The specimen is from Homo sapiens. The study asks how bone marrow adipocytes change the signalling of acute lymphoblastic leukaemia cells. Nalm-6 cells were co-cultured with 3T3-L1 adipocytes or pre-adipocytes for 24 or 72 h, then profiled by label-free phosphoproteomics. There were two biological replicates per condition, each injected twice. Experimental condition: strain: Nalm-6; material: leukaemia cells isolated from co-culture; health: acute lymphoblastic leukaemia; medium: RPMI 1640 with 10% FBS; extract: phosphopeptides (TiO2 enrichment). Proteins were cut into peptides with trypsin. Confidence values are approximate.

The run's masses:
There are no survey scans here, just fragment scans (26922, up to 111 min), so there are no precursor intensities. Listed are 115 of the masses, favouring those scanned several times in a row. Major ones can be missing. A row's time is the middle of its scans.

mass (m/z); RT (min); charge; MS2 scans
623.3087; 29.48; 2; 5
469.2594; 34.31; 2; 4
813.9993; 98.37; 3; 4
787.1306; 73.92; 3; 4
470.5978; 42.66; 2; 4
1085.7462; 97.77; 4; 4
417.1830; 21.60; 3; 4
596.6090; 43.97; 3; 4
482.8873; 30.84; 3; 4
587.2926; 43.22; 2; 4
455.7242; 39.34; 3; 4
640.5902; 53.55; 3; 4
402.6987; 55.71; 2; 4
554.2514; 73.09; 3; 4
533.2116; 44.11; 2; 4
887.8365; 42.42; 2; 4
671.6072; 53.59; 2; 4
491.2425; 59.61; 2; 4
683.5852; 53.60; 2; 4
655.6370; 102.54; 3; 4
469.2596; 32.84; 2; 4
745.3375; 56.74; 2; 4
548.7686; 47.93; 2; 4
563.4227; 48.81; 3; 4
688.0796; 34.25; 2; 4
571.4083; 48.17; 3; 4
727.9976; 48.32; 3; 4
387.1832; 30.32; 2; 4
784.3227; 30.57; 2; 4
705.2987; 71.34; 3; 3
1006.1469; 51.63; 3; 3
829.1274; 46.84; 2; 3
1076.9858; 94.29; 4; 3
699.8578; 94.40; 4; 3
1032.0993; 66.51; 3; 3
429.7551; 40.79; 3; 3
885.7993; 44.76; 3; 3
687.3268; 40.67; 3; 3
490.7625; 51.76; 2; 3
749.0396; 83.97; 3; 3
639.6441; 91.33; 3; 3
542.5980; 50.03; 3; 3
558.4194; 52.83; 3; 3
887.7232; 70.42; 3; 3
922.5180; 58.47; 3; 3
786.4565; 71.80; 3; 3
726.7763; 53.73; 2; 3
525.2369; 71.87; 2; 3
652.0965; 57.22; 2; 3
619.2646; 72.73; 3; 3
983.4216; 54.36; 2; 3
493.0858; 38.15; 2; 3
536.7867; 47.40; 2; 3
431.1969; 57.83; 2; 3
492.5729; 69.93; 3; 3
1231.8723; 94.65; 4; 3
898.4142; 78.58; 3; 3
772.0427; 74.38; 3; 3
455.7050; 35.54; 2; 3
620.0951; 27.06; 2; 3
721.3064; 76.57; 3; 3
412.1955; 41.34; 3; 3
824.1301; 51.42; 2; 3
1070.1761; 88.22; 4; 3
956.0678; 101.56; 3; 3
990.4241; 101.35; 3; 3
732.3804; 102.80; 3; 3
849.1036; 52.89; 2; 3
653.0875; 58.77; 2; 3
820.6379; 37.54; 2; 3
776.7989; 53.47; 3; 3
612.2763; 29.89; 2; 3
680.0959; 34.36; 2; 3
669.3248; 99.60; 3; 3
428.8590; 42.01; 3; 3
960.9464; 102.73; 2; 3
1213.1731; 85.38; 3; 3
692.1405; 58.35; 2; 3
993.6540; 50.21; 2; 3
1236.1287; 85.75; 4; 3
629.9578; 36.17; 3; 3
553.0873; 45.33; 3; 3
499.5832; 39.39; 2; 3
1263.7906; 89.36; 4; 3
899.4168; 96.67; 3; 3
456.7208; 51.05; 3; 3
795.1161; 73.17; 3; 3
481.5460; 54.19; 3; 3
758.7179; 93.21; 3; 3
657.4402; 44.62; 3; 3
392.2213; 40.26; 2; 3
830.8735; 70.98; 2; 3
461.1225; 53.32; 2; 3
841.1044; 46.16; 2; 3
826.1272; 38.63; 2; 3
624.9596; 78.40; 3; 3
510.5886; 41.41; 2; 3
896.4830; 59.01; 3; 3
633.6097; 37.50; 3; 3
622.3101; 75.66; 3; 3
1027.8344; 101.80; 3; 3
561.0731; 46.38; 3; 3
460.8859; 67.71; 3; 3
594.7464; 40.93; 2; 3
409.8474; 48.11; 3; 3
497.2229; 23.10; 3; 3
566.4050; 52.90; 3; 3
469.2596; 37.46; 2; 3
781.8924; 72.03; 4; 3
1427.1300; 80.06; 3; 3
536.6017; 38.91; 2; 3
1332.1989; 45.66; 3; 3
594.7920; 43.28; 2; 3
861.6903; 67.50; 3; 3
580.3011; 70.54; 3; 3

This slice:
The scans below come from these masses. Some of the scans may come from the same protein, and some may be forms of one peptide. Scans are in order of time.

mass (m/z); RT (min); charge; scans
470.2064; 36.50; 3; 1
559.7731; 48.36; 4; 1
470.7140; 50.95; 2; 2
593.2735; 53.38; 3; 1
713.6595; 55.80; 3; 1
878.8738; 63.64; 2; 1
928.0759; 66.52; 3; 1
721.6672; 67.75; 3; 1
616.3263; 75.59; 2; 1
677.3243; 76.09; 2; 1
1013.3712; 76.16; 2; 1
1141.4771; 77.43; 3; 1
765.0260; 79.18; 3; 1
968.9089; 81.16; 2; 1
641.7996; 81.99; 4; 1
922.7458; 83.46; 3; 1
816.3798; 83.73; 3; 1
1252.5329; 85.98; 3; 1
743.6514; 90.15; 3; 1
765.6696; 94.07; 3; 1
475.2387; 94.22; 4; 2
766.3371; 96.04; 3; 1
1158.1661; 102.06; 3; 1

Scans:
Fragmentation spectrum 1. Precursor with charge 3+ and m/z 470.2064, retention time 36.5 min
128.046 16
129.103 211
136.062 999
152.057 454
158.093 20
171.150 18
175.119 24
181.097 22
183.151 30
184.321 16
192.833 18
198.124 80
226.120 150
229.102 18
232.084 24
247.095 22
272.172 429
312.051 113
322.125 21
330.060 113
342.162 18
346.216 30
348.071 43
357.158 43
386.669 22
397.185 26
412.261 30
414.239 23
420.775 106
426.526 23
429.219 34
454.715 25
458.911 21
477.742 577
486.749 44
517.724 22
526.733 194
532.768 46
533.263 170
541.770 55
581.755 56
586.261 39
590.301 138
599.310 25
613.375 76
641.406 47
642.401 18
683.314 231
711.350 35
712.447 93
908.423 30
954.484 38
Possible peptides:
- MPQPSSGRES(+79.97)PR - 80%
- MPQPS(+79.97)SGRESPR - 10%
Source protein: Isoform 2 of NADH dehydrogenase [ubiquinone] flavoprotein 3, mitochondrial (NDUFV3, P56181-2) (or a close relative)
Peak labels, assuming the first: 175.119 y1 | 272.172 y2 | 526.733 y9++ | 426.526 y11+++ | 229.102 b2 | 357.158 b3 | 158.093 y1-NH3 | 429.219 y8-H3PO4++ | 954.484 y9-H3PO4 | 477.742 y9-H3PO4++ | 517.724 y9-H2O++ | 541.770 y10-H3PO4++ | 581.755 y10-H2O++ | 590.301 y11-H3PO4++

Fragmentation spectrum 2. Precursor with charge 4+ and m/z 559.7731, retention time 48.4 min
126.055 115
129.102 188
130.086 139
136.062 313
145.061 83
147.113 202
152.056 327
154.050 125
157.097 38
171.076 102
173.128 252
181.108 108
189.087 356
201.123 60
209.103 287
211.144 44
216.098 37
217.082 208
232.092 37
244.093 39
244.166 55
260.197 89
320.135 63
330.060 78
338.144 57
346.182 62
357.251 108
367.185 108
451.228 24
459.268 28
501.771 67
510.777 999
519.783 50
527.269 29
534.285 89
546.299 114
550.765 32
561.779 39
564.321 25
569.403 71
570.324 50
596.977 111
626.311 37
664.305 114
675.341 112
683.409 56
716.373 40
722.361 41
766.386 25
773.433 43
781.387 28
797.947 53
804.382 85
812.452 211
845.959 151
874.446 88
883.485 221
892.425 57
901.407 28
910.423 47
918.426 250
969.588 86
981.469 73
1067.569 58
Possible peptides:
- SESGSPSAGGHSKPPHS(+79.97)PLVLK - 90%
Source protein: Myc proto-oncogene protein (MYC, P01106)
Peak labels: 147.113 y1 | 260.197 y2 | 569.403 y5 | 1067.569 y9 | 534.285 y9++ | 596.977 y17+++ | 217.082 b2 | 129.102 y1-H2O | 130.086 y1-NH3 | 969.588 y9-H3PO4 | 189.087 a2 | 216.098 internal SAG | 232.092 internal SGS

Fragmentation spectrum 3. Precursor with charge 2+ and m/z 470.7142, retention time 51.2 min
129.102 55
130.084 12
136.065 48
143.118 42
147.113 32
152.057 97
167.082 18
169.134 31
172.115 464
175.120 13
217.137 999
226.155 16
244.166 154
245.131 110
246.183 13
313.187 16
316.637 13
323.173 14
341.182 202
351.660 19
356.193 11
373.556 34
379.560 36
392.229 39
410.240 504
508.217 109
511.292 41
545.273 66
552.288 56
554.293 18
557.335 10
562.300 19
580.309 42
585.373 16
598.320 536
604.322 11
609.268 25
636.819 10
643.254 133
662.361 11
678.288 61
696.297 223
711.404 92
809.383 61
Possible peptides:
- MISTPS(+79.97)PK - 99%
Source protein: Nuclear cap-binding protein subunit 3 (NCBP3, Q53F19)
Peak labels: 147.113 y1 | 244.166 y2 | 508.217 y4 | 609.268 y5 | 696.297 y6 | 809.383 y7 | 245.131 b2 | 129.102 y1-H2O | 130.084 y1-NH3 | 226.155 y2-H2O | 313.187 y3-H3PO4 | 410.240 y4-H3PO4 | 511.292 y5-H3PO4 | 598.320 y6-H3PO4 | 678.288 y6-H2O | 711.404 y7-H3PO4 | 217.137 a2

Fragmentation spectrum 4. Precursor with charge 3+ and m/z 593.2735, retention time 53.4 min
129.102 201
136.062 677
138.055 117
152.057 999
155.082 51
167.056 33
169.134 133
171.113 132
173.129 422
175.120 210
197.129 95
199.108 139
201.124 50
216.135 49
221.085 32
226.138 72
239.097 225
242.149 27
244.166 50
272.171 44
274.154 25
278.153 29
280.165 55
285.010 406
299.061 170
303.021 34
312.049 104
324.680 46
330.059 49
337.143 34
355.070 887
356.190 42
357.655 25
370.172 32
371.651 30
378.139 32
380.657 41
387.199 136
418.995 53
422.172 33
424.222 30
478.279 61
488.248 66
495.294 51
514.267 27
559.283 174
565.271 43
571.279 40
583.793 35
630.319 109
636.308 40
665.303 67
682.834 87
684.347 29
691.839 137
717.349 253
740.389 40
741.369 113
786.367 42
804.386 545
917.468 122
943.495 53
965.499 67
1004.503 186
Possible peptides:
- TPVAS(+79.97)THSISSAATPDR - 85%
- TPVAST(+79.97)HSISSAATPDR - 15%
Source protein: MAP/microtubule affinity-regulating kinase 3 (MARK3, P27448)
Peak labels, assuming the first: 175.120 y1 | 387.199 y3 | 488.248 y4 | 559.283 y5 | 630.319 y6 | 717.349 y7 | 804.386 y8 | 917.468 y9 | 1004.503 y10 | 571.279 y11++ | 199.108 b2 | 370.172 y3-NH3 | 786.367 y8-H2O | 691.839 y14-H3PO4++ | 741.369 y15-H3PO4++ | 280.165 b3-H2O | 422.172 b8-H2O++ | 171.113 a2

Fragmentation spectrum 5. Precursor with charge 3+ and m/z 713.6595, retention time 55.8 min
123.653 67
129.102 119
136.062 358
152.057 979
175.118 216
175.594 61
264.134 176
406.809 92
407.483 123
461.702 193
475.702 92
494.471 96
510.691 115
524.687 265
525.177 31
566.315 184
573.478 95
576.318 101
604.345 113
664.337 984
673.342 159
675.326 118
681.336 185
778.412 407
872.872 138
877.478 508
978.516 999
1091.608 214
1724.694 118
Possible peptides:
- NDC(+57.02)RS(+79.97)PTHLTVSSTNTLR - 80%
- NDC(+57.02)RSPT(+79.97)HLTVSSTNTLR - 10%
Source protein: Probable JmjC domain-containing histone demethylation protein 2C (JMJD1C, Q15652)
Peak labels, assuming the first: 175.118 y1 | 604.345 y5 | 778.412 y7 | 877.478 y8 | 978.516 y9 | 1091.608 y10 | 524.687 b8++ | 475.702 b8-H3PO4++

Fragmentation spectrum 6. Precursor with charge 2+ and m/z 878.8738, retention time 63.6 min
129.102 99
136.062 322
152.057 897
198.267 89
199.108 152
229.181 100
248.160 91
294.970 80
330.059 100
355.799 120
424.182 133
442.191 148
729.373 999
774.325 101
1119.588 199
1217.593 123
Possible peptides:
- TPSSS(+79.97)PPIT(+79.97)PPASETK - 50%
- TPS(+79.97)SSPPIT(+79.97)PPASETK - 20%
- TPSS(+79.97)SPPIT(+79.97)PPASETK - 15%
Source protein: Denticleless protein homolog (DTL, Q9NZJ0)
Peak labels, assuming the first: 248.160 y2 | 729.373 y7 | 1217.593 y11 | 199.108 b2 | 129.102 y1-H2O | 1119.588 y11-H3PO4 | 442.191 b5-H3PO4

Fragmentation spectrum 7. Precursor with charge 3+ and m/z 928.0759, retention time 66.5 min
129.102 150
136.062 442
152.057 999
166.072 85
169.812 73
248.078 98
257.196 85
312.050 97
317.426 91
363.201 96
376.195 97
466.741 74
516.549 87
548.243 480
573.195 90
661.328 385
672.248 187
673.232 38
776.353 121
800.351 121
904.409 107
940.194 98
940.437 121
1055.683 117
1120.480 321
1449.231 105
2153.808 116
Possible peptides:
- SNSSM(+15.99)AALIAQSENNQTDQDLGDNSR - 60%
Source protein: Protein AF-10 (MLLT10, P55197), if the peptide is right
Peak labels: 376.195 y3 | 548.243 y5 | 661.328 y6 | 776.353 y7 | 904.409 y8 | 1120.480 y10

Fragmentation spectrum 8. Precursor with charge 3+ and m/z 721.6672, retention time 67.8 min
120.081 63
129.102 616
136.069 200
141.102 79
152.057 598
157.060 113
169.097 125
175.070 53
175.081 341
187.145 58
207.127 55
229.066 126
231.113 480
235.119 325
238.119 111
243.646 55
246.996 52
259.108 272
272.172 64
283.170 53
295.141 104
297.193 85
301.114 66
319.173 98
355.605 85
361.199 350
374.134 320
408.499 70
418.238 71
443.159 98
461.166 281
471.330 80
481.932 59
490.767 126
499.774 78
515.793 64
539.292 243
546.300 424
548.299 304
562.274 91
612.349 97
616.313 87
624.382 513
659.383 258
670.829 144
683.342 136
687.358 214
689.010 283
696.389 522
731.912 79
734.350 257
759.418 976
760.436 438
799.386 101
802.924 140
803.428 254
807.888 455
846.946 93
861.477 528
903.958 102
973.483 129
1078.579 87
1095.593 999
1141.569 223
Possible peptides:
- (-17.03)-QFDSSGS(+79.97)PAKPHTTLQVSGR - 98%
Source protein: Partner and localizer of BRCA2 (PALB2, Q86YC2)
Peak labels: 319.173 y3 | 418.238 y4 | 546.300 y5 | 659.383 y6 | 760.436 y7 | 861.477 y8 | 499.774 y9++ | 1095.593 y10 | 548.299 y10++ | 612.349 y11++ | 696.389 y13++ | 259.108 b2 | 374.134 b3 | 461.166 b4 | 490.767 y9-H2O++ | 539.292 y10-H2O++ | 759.418 y15-H3PO4++ | 799.386 y15-H2O++ | 802.924 y16-H3PO4++ | 903.958 y18-H3PO4++ | 443.159 b4-H2O | 231.113 a2 | 689.010 prec-H3PO4+++ | 141.102 internal PA-CO | 157.060 internal SS-H2O | 169.097 internal PA | 175.070 internal SS | 235.119 internal PH | 297.193 internal PAK | 120.081 imm F | 803.428 y16-H3PO4++ isotope

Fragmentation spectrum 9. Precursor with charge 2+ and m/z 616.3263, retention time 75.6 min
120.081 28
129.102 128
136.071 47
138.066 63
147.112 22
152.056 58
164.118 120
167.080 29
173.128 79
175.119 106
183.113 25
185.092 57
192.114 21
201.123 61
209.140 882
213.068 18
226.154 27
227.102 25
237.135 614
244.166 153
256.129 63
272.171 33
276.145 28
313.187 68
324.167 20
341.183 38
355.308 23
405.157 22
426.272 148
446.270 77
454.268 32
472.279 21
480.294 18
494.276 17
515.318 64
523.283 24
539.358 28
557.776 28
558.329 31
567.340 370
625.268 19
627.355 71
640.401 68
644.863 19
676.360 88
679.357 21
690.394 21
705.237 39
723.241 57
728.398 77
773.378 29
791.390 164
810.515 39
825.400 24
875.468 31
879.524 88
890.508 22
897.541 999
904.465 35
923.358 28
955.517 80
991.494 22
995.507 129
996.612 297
Possible peptides:
- HVSGITLLS(+79.97)PK - 99%
Source protein: Cilia- and flagella-associated protein 97 (CFAP97, Q9P2B7)
Peak labels: 147.112 y1 | 244.166 y2 | 995.507 y9 | 237.135 b2 | 324.167 b3 | 494.276 b5 | 129.102 y1-H2O | 226.154 y2-H2O | 313.187 y3-H3PO4 | 426.272 y4-H3PO4 | 539.358 y5-H3PO4 | 640.401 y6-H3PO4 | 810.515 y8-H3PO4 | 897.541 y9-H3PO4 | 996.612 y10-H3PO4 | 690.394 b7-H2O | 890.508 b9-H3PO4 | 209.140 a2 | 567.340 prec-H3PO4++

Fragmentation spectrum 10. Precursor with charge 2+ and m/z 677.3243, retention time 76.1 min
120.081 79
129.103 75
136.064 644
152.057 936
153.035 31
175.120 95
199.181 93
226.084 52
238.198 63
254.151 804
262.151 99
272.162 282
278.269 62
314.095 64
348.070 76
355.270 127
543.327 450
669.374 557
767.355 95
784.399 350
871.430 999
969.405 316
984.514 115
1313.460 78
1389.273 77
Possible peptides:
- GTLLSDGS(+79.97)PALSR - 99%
Source protein: Rho guanine nucleotide exchange factor 18 (ARHGEF18, Q6ZSZ5)
Peak labels: 175.120 y1 | 262.151 y2 | 543.327 y5 | 767.355 y7 | 969.405 y9 | 272.162 b3 | 669.374 y7-H3PO4 | 784.399 y8-H3PO4 | 871.430 y9-H3PO4 | 984.514 y10-H3PO4 | 254.151 b3-H2O

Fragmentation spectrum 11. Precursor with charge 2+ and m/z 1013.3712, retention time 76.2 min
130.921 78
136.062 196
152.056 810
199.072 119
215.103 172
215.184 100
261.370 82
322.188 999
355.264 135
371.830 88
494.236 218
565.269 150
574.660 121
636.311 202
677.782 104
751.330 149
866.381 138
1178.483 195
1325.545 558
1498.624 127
Possible peptides:
- VDSEGDFS(+79.97)ENDDAAGDFR - 99%
Source protein: A-kinase anchor protein 8 (AKAP8, O43823)
Peak labels: 322.188 y2 | 494.236 y4 | 565.269 y5 | 636.311 y6 | 751.330 y7 | 215.103 b2 | 1178.483 y11-H3PO4 | 1325.545 y12-H3PO4

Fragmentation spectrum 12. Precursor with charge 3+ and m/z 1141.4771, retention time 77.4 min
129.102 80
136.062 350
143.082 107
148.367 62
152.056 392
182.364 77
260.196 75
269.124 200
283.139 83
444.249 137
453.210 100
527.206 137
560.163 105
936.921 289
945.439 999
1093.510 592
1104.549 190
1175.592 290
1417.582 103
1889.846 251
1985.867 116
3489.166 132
Possible peptides:
- AAGS(+79.97)PSSS(+79.97)DQDEKLPGQDESTAGTSEQNDILK - 20%
- AAGS(+79.97)PSS(+79.97)SDQDEKLPGQDESTAGTSEQNDILK - 20%
- AAGS(+79.97)PS(+79.97)SSDQDEKLPGQDESTAGTSEQNDILK - 10%
Source protein: Protein PRRC2C (PRRC2C, Q9Y520), if the peptide is right
Peak labels, assuming the first: 260.196 y2 | 1104.549 y10 | 1175.592 y11 | 1889.846 y18 | 945.439 y18++ | 143.082 b2 | 129.102 y1-H2O | 936.921 y18-NH3++ | 269.124 b4-H3PO4 | 453.210 b6-H3PO4 | 283.139 internal PGQ | 527.206 internal PGQDE

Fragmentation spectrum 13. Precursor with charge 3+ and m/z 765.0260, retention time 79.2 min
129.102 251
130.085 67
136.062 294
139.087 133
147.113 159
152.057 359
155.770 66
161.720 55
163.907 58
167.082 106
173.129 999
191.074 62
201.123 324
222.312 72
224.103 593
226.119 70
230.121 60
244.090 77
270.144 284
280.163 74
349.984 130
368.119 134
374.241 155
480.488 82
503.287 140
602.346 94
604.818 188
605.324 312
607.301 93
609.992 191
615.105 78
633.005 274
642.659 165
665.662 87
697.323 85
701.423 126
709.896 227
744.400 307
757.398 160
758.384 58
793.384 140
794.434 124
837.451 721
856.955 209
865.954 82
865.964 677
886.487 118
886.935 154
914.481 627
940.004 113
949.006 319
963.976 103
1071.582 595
Possible peptides:
- TVS(+79.97)PGSVS(+79.97)PIHGQGQVVENLK - 95%
Source protein: Intersectin-2 (ITSN2, Q9NZM3)
Peak labels: 147.113 y1 | 374.241 y3 | 503.287 y4 | 602.346 y5 | 701.423 y6 | 886.487 y8 | 1071.582 y10 | 604.818 y11++ | 709.896 y13++ | 793.384 y14++ | 642.659 y18+++ | 201.123 b2 | 368.119 b3 | 129.102 y1-H2O | 130.085 y1-NH3 | 744.400 y14-H3PO4++ | 837.451 y16-H3PO4++ | 865.964 y17-H3PO4++ | 914.481 y18-H3PO4++ | 270.144 b3-H3PO4 | 173.129 a2 | 244.090 internal EN

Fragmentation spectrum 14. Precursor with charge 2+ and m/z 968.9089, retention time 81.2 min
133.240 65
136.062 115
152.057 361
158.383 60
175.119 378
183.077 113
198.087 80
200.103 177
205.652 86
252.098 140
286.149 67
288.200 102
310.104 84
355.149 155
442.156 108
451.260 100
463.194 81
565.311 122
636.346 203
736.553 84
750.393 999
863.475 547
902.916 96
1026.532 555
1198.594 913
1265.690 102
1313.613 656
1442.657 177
Possible peptides:
- AQS(+79.97)QEDGDYINANYIR - 99%
Source protein: Tyrosine-protein phosphatase non-receptor type 7 (PTPN7, P35236)
Peak labels: 175.119 y1 | 288.200 y2 | 451.260 y3 | 565.311 y4 | 636.346 y5 | 750.393 y6 | 863.475 y7 | 1026.532 y8 | 1198.594 y10 | 1313.613 y11 | 1442.657 y12 | 200.103 b2 | 183.077 b2-NH3 | 463.194 internal NANY

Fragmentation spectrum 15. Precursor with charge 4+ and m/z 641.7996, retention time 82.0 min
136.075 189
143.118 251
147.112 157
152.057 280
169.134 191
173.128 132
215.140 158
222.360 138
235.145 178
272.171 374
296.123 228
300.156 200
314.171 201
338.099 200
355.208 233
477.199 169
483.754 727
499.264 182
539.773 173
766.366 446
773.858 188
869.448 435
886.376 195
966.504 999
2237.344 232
Possible peptides:
- VAELALS(+79.97)LSSTSDDEPPSSVSHGAK - 15%
- VAELALSLS(+79.97)STSDDEPPSSVSHGAK - 10%
- VAELALSLSS(+79.97)TSDDEPPSSVSHGAK - 10%
- VAELALSLSSTS(+79.97)DDEPPSSVSHGAK - 10%
Source protein: Cap-specific mRNA (nucleoside-2'-O-)-methyltransferase 1 (CMTR1, Q8N1G2), if the peptide is right
Peak labels, assuming the first: 147.112 y1 | 499.264 y5 | 869.448 y9 | 966.504 y10 | 483.754 y10++ | 300.156 b3 | 143.118 a2 | 314.171 internal AEL

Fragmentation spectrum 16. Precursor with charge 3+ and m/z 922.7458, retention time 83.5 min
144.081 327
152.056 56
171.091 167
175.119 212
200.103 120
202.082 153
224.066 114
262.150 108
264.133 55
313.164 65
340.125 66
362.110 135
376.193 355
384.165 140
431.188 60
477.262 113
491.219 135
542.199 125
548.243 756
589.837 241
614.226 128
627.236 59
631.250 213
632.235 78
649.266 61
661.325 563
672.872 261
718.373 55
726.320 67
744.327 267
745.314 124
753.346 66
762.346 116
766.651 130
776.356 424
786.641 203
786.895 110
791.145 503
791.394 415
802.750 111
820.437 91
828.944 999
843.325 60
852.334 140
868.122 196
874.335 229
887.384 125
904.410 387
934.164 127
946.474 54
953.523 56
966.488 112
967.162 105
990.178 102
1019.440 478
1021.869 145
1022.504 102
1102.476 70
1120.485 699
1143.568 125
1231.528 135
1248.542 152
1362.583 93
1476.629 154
Possible peptides:
- SNSSMAALIAQSENNQTDQDLGDNSR - 99%
Source protein: Protein AF-10 (MLLT10, P55197)
Peak labels: 175.119 y1 | 262.150 y2 | 376.193 y3 | 491.219 y4 | 548.243 y5 | 661.325 y6 | 776.356 y7 | 904.410 y8 | 1019.440 y9 | 1120.485 y10 | 1248.542 y11 | 1362.583 y12 | 1476.629 y13 | 202.082 b2 | 649.266 b7 | 762.346 b8 | 946.474 b10 | 887.384 y8-NH3 | 1102.476 y10-H2O | 1231.528 y11-NH3 | 631.250 b7-H2O | 632.235 b7-NH3 | 744.327 b8-H2O | 745.314 b8-NH3 | 200.103 internal AQ

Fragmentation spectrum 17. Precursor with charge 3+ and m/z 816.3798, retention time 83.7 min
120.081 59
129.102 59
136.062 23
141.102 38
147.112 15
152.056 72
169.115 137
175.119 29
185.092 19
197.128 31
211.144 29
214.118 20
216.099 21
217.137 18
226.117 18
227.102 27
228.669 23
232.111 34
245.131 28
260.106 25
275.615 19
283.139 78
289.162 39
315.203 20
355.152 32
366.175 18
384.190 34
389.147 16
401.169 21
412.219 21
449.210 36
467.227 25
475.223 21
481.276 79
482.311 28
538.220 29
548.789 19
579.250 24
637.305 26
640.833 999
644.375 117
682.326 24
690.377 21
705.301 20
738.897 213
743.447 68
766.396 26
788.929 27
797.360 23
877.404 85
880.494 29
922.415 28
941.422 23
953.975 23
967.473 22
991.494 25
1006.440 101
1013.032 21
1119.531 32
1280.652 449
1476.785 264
Possible peptides:
- S(+79.97)VNTTEC(+57.02)VPVPSSEHVAEIVGR - 75%
- SVNT(+79.97)TEC(+57.02)VPVPSSEHVAEIVGR - 5%
- SVNTT(+79.97)EC(+57.02)VPVPSSEHVAEIVGR - 5%
Source protein: RNA-binding E3 ubiquitin-protein ligase MEX3C (MEX3C, Q5U5Q3)
Peak labels, assuming the first: 175.119 y1 | 644.375 y6 | 743.447 y7 | 880.494 y8 | 548.789 y10++ | 1280.652 y12 | 640.833 y12++ | 690.377 y13++ | 1476.785 y14 | 738.897 y14++ | 283.139 b3-H3PO4 | 384.190 b4-H3PO4 | 185.092 internal PS | 197.128 internal VP | 214.118 internal VN | 216.099 internal NT | 232.111 internal C(+57.02)V-CO | 260.106 internal C(+57.02)V | 366.175 internal EHV | 389.147 internal EC(+57.02)V | 401.169 internal PSSE

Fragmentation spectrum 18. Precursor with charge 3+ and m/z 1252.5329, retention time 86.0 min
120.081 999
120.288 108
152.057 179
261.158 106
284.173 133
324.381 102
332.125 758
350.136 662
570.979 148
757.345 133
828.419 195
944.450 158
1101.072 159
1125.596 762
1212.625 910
Possible peptides:
- DSFIENSSSNC(+57.02)TSGSS(+79.97)KPNS(+79.97)PSISPSILSNTEHK - 5%
- DSFIENS(+79.97)SSNC(+57.02)TSGSSKPNS(+79.97)PSISPSILSNTEHK - 5%
- DSFIENSS(+79.97)SNC(+57.02)TSGSSKPNS(+79.97)PSISPSILSNTEHK - 5%
- DSFIENSSS(+79.97)NC(+57.02)TSGSSKPNS(+79.97)PSISPSILSNTEHK - 5%
Source protein: Ataxin-2 (ATXN2, Q99700), if the peptide is right
Peak labels, assuming the first: 284.173 y2 | 828.419 y7 | 1125.596 y10 | 1212.625 y11 | 944.450 y17++ | 350.136 b3 | 332.125 b3-H2O | 120.081 imm F

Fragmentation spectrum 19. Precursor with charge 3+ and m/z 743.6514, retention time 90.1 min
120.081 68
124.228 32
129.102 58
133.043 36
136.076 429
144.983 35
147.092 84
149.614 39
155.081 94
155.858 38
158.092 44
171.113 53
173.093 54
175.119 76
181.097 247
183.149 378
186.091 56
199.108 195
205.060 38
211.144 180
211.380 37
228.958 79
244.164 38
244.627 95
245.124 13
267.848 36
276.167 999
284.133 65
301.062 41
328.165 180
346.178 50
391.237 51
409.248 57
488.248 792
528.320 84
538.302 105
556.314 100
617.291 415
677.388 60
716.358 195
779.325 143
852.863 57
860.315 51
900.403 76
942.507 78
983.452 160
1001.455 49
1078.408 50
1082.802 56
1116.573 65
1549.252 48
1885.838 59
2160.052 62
Possible peptides:
- PLPTFPTSEC(+57.02)TS(+79.97)DVEPDTR - 90%
- PLPTFPTSEC(+57.02)T(+79.97)SDVEPDTR - 5%
Source protein: ATP-dependent RNA helicase DDX54 (DDX54, Q8TDD1)
Peak labels, assuming the first: 175.119 y1 | 276.167 y2 | 488.248 y4 | 244.627 y4++ | 617.291 y5 | 716.358 y6 | 211.144 b2 | 409.248 b4 | 556.314 b5 | 158.092 y1-NH3 | 900.403 y8-H3PO4 | 1001.455 y9-H3PO4 | 391.237 b4-H2O | 538.302 b5-H2O | 183.149 a2 | 528.320 a5 | 171.113 internal PT-CO | 181.097 internal PT-H2O | 199.108 internal PT | 328.165 internal PTF-H2O | 346.178 internal PTF | 120.081 imm F | 133.043 imm C(cam)

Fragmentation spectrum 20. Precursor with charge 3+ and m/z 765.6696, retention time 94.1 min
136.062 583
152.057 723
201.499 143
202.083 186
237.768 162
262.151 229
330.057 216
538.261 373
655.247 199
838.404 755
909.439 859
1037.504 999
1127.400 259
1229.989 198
Possible peptides:
- MEGS(+79.97)TISSNGTLGAASNVFESR - 15%
- MEGSTIS(+79.97)SNGTLGAASNVFESR - 15%
- MEGSTISS(+79.97)NGTLGAASNVFESR - 15%
- MEGST(+79.97)ISSNGTLGAASNVFESR - 10%
Source protein: Microtubule-actin cross-linking factor 1, isoforms 6/7 (MACF1, O94854), if the peptide is right
Peak labels, assuming the first: 262.151 y2 | 538.261 y4 | 838.404 y7 | 909.439 y8 | 1037.504 y10 | 1127.400 b11-H2O | 202.083 internal SN

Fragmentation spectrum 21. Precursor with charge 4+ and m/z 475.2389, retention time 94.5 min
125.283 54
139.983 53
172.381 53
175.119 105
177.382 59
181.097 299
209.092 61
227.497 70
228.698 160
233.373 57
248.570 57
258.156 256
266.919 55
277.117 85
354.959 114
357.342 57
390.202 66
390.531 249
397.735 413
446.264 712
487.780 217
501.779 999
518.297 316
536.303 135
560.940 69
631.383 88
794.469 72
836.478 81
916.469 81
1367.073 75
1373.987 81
Possible peptides:
- KFELLPT(+79.97)PPLS(+79.97)PSRR - 90%
Source protein: Myc proto-oncogene protein (MYC, P01106)
Peak labels: 175.119 y1 | 258.156 y4++ | 518.297 b4 | 631.383 b5 | 794.469 y7-H3PO4 | 397.735 y7-H3PO4++ | 446.264 y8-H3PO4++ | 390.202 internal FEL

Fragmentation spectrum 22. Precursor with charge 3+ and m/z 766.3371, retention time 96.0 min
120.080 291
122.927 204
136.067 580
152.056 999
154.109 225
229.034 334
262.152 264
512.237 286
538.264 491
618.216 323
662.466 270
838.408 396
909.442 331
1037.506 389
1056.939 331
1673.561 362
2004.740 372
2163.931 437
Possible peptides:
- MEGS(+79.97)TISSNGTLGAASNVFESR picked at isotope +2 - 25%
- MEGSTIS(+79.97)SNGTLGAASNVFESR picked at isotope +2 - 20%
- MEGSTISS(+79.97)NGTLGAASNVFESR picked at isotope +2 - 20%
- MEGST(+79.97)ISSNGTLGAASNVFESR picked at isotope +2 - 10%
Source protein: Microtubule-actin cross-linking factor 1, isoforms 6/7 (MACF1, O94854), if the peptide is right
Peak labels, assuming the first: 262.152 y2 | 538.264 y4 | 838.408 y7 | 909.442 y8 | 1037.506 y10 | 120.080 imm F

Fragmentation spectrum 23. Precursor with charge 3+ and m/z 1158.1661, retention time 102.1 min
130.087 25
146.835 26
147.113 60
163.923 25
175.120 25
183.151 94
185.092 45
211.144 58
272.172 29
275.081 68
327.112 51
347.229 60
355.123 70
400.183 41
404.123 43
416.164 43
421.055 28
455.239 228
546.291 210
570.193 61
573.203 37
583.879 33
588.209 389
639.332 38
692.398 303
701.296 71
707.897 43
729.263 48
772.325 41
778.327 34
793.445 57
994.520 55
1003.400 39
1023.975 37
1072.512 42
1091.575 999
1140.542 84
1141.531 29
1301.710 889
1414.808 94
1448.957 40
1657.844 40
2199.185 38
Possible peptides:
- C(+57.02)NPSNSS(+79.97)PSSAAC(+57.02)APSC(+57.02)AGDLPLPSNTPTFSIK - 50%
- C(+57.02)NPSNS(+79.97)SPSSAAC(+57.02)APSC(+57.02)AGDLPLPSNTPTFSIK - 10%
- C(+57.02)NPSNSSPSSAAC(+57.02)APS(+79.97)C(+57.02)AGDLPLPSNTPTFSIK - 10%
- C(+57.02)NPSNSSPSS(+79.97)AAC(+57.02)APSC(+57.02)AGDLPLPSNTPTFSIK - 5%
Source protein: Denticleless protein homolog (DTL, Q9NZJ0), if the peptide is right
Peak labels, assuming the first: 147.113 y1 | 347.229 y3 | 692.398 y6 | 793.445 y7 | 994.520 y9 | 1091.575 y10 | 546.291 y10++ | 1301.710 y12 | 707.897 y13++ | 275.081 b2 | 573.203 b5 | 130.087 y1-NH3 | 729.263 b7-H3PO4 | 183.151 internal LP-CO | 185.092 internal PS | 211.144 internal LP | 400.183 internal PSNT | 404.123 internal C(+57.02)AGD | 588.209 internal PSC(+57.02)AGD

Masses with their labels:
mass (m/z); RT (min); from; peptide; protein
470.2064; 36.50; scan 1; MPQPSSGRES(+79.97)PR (site uncertain); NDUFV3 (or a close relative)
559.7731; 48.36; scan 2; SESGSPSAGGHSKPPHS(+79.97)PLVLK; MYC
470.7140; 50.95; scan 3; MISTPS(+79.97)PK; NCBP3
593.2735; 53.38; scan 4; TPVAS(+79.97)THSISSAATPDR (site uncertain); MARK3
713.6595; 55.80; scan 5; NDC(+57.02)RS(+79.97)PTHLTVSSTNTLR (site uncertain); JMJD1C
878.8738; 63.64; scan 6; TPSSS(+79.97)PPIT(+79.97)PPASETK (site uncertain); DTL
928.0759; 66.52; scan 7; SNSSM(+15.99)AALIAQSENNQTDQDLGDNSR (uncertain); MLLT10, if the peptide is right
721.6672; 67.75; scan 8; (-17.03)-QFDSSGS(+79.97)PAKPHTTLQVSGR; PALB2
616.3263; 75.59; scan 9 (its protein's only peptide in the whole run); HVSGITLLS(+79.97)PK; CFAP97 (rests on one peptide)
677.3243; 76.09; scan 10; GTLLSDGS(+79.97)PALSR; ARHGEF18
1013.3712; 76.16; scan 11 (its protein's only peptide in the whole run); VDSEGDFS(+79.97)ENDDAAGDFR; AKAP8 (rests on one peptide)
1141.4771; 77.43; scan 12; AAGS(+79.97)PSSS(+79.97)DQDEKLPGQDESTAGTSEQNDILK (only a guess); PRRC2C, if the peptide is right
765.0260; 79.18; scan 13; TVS(+79.97)PGSVS(+79.97)PIHGQGQVVENLK; ITSN2
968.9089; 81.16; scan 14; AQS(+79.97)QEDGDYINANYIR; PTPN7
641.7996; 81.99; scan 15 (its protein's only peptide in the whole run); VAELALS(+79.97)LSSTSDDEPPSSVSHGAK (only a guess); CMTR1, if the peptide is right (rests on one peptide)
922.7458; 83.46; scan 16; SNSSMAALIAQSENNQTDQDLGDNSR; MLLT10
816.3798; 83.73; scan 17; S(+79.97)VNTTEC(+57.02)VPVPSSEHVAEIVGR (site uncertain); MEX3C
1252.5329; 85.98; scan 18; DSFIENSSSNC(+57.02)TSGSS(+79.97)KPNS(+79.97)PSISPSILSNTEHK (only a guess); ATXN2, if the peptide is right
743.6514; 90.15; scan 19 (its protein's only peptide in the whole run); PLPTFPTSEC(+57.02)TS(+79.97)DVEPDTR (site uncertain); DDX54 (rests on one peptide)
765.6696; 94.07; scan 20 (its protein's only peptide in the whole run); MEGS(+79.97)TISSNGTLGAASNVFESR (only a guess); MACF1, if the peptide is right (rests on one peptide)
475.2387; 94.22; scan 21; KFELLPT(+79.97)PPLS(+79.97)PSRR; MYC
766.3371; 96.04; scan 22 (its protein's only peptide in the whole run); MEGS(+79.97)TISSNGTLGAASNVFESR picked at isotope +2 (only a guess); MACF1, if the peptide is right (rests on one peptide)
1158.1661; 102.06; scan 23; C(+57.02)NPSNSS(+79.97)PSSAAC(+57.02)APSC(+57.02)AGDLPLPSNTPTFSIK (uncertain); DTL, if the peptide is right

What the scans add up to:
- Scans 2 and 21: 2 peptides of Myc proto-oncogene protein (MYC, P01106). These scans cover residues 67-81 and 292-313 of its 454 residues.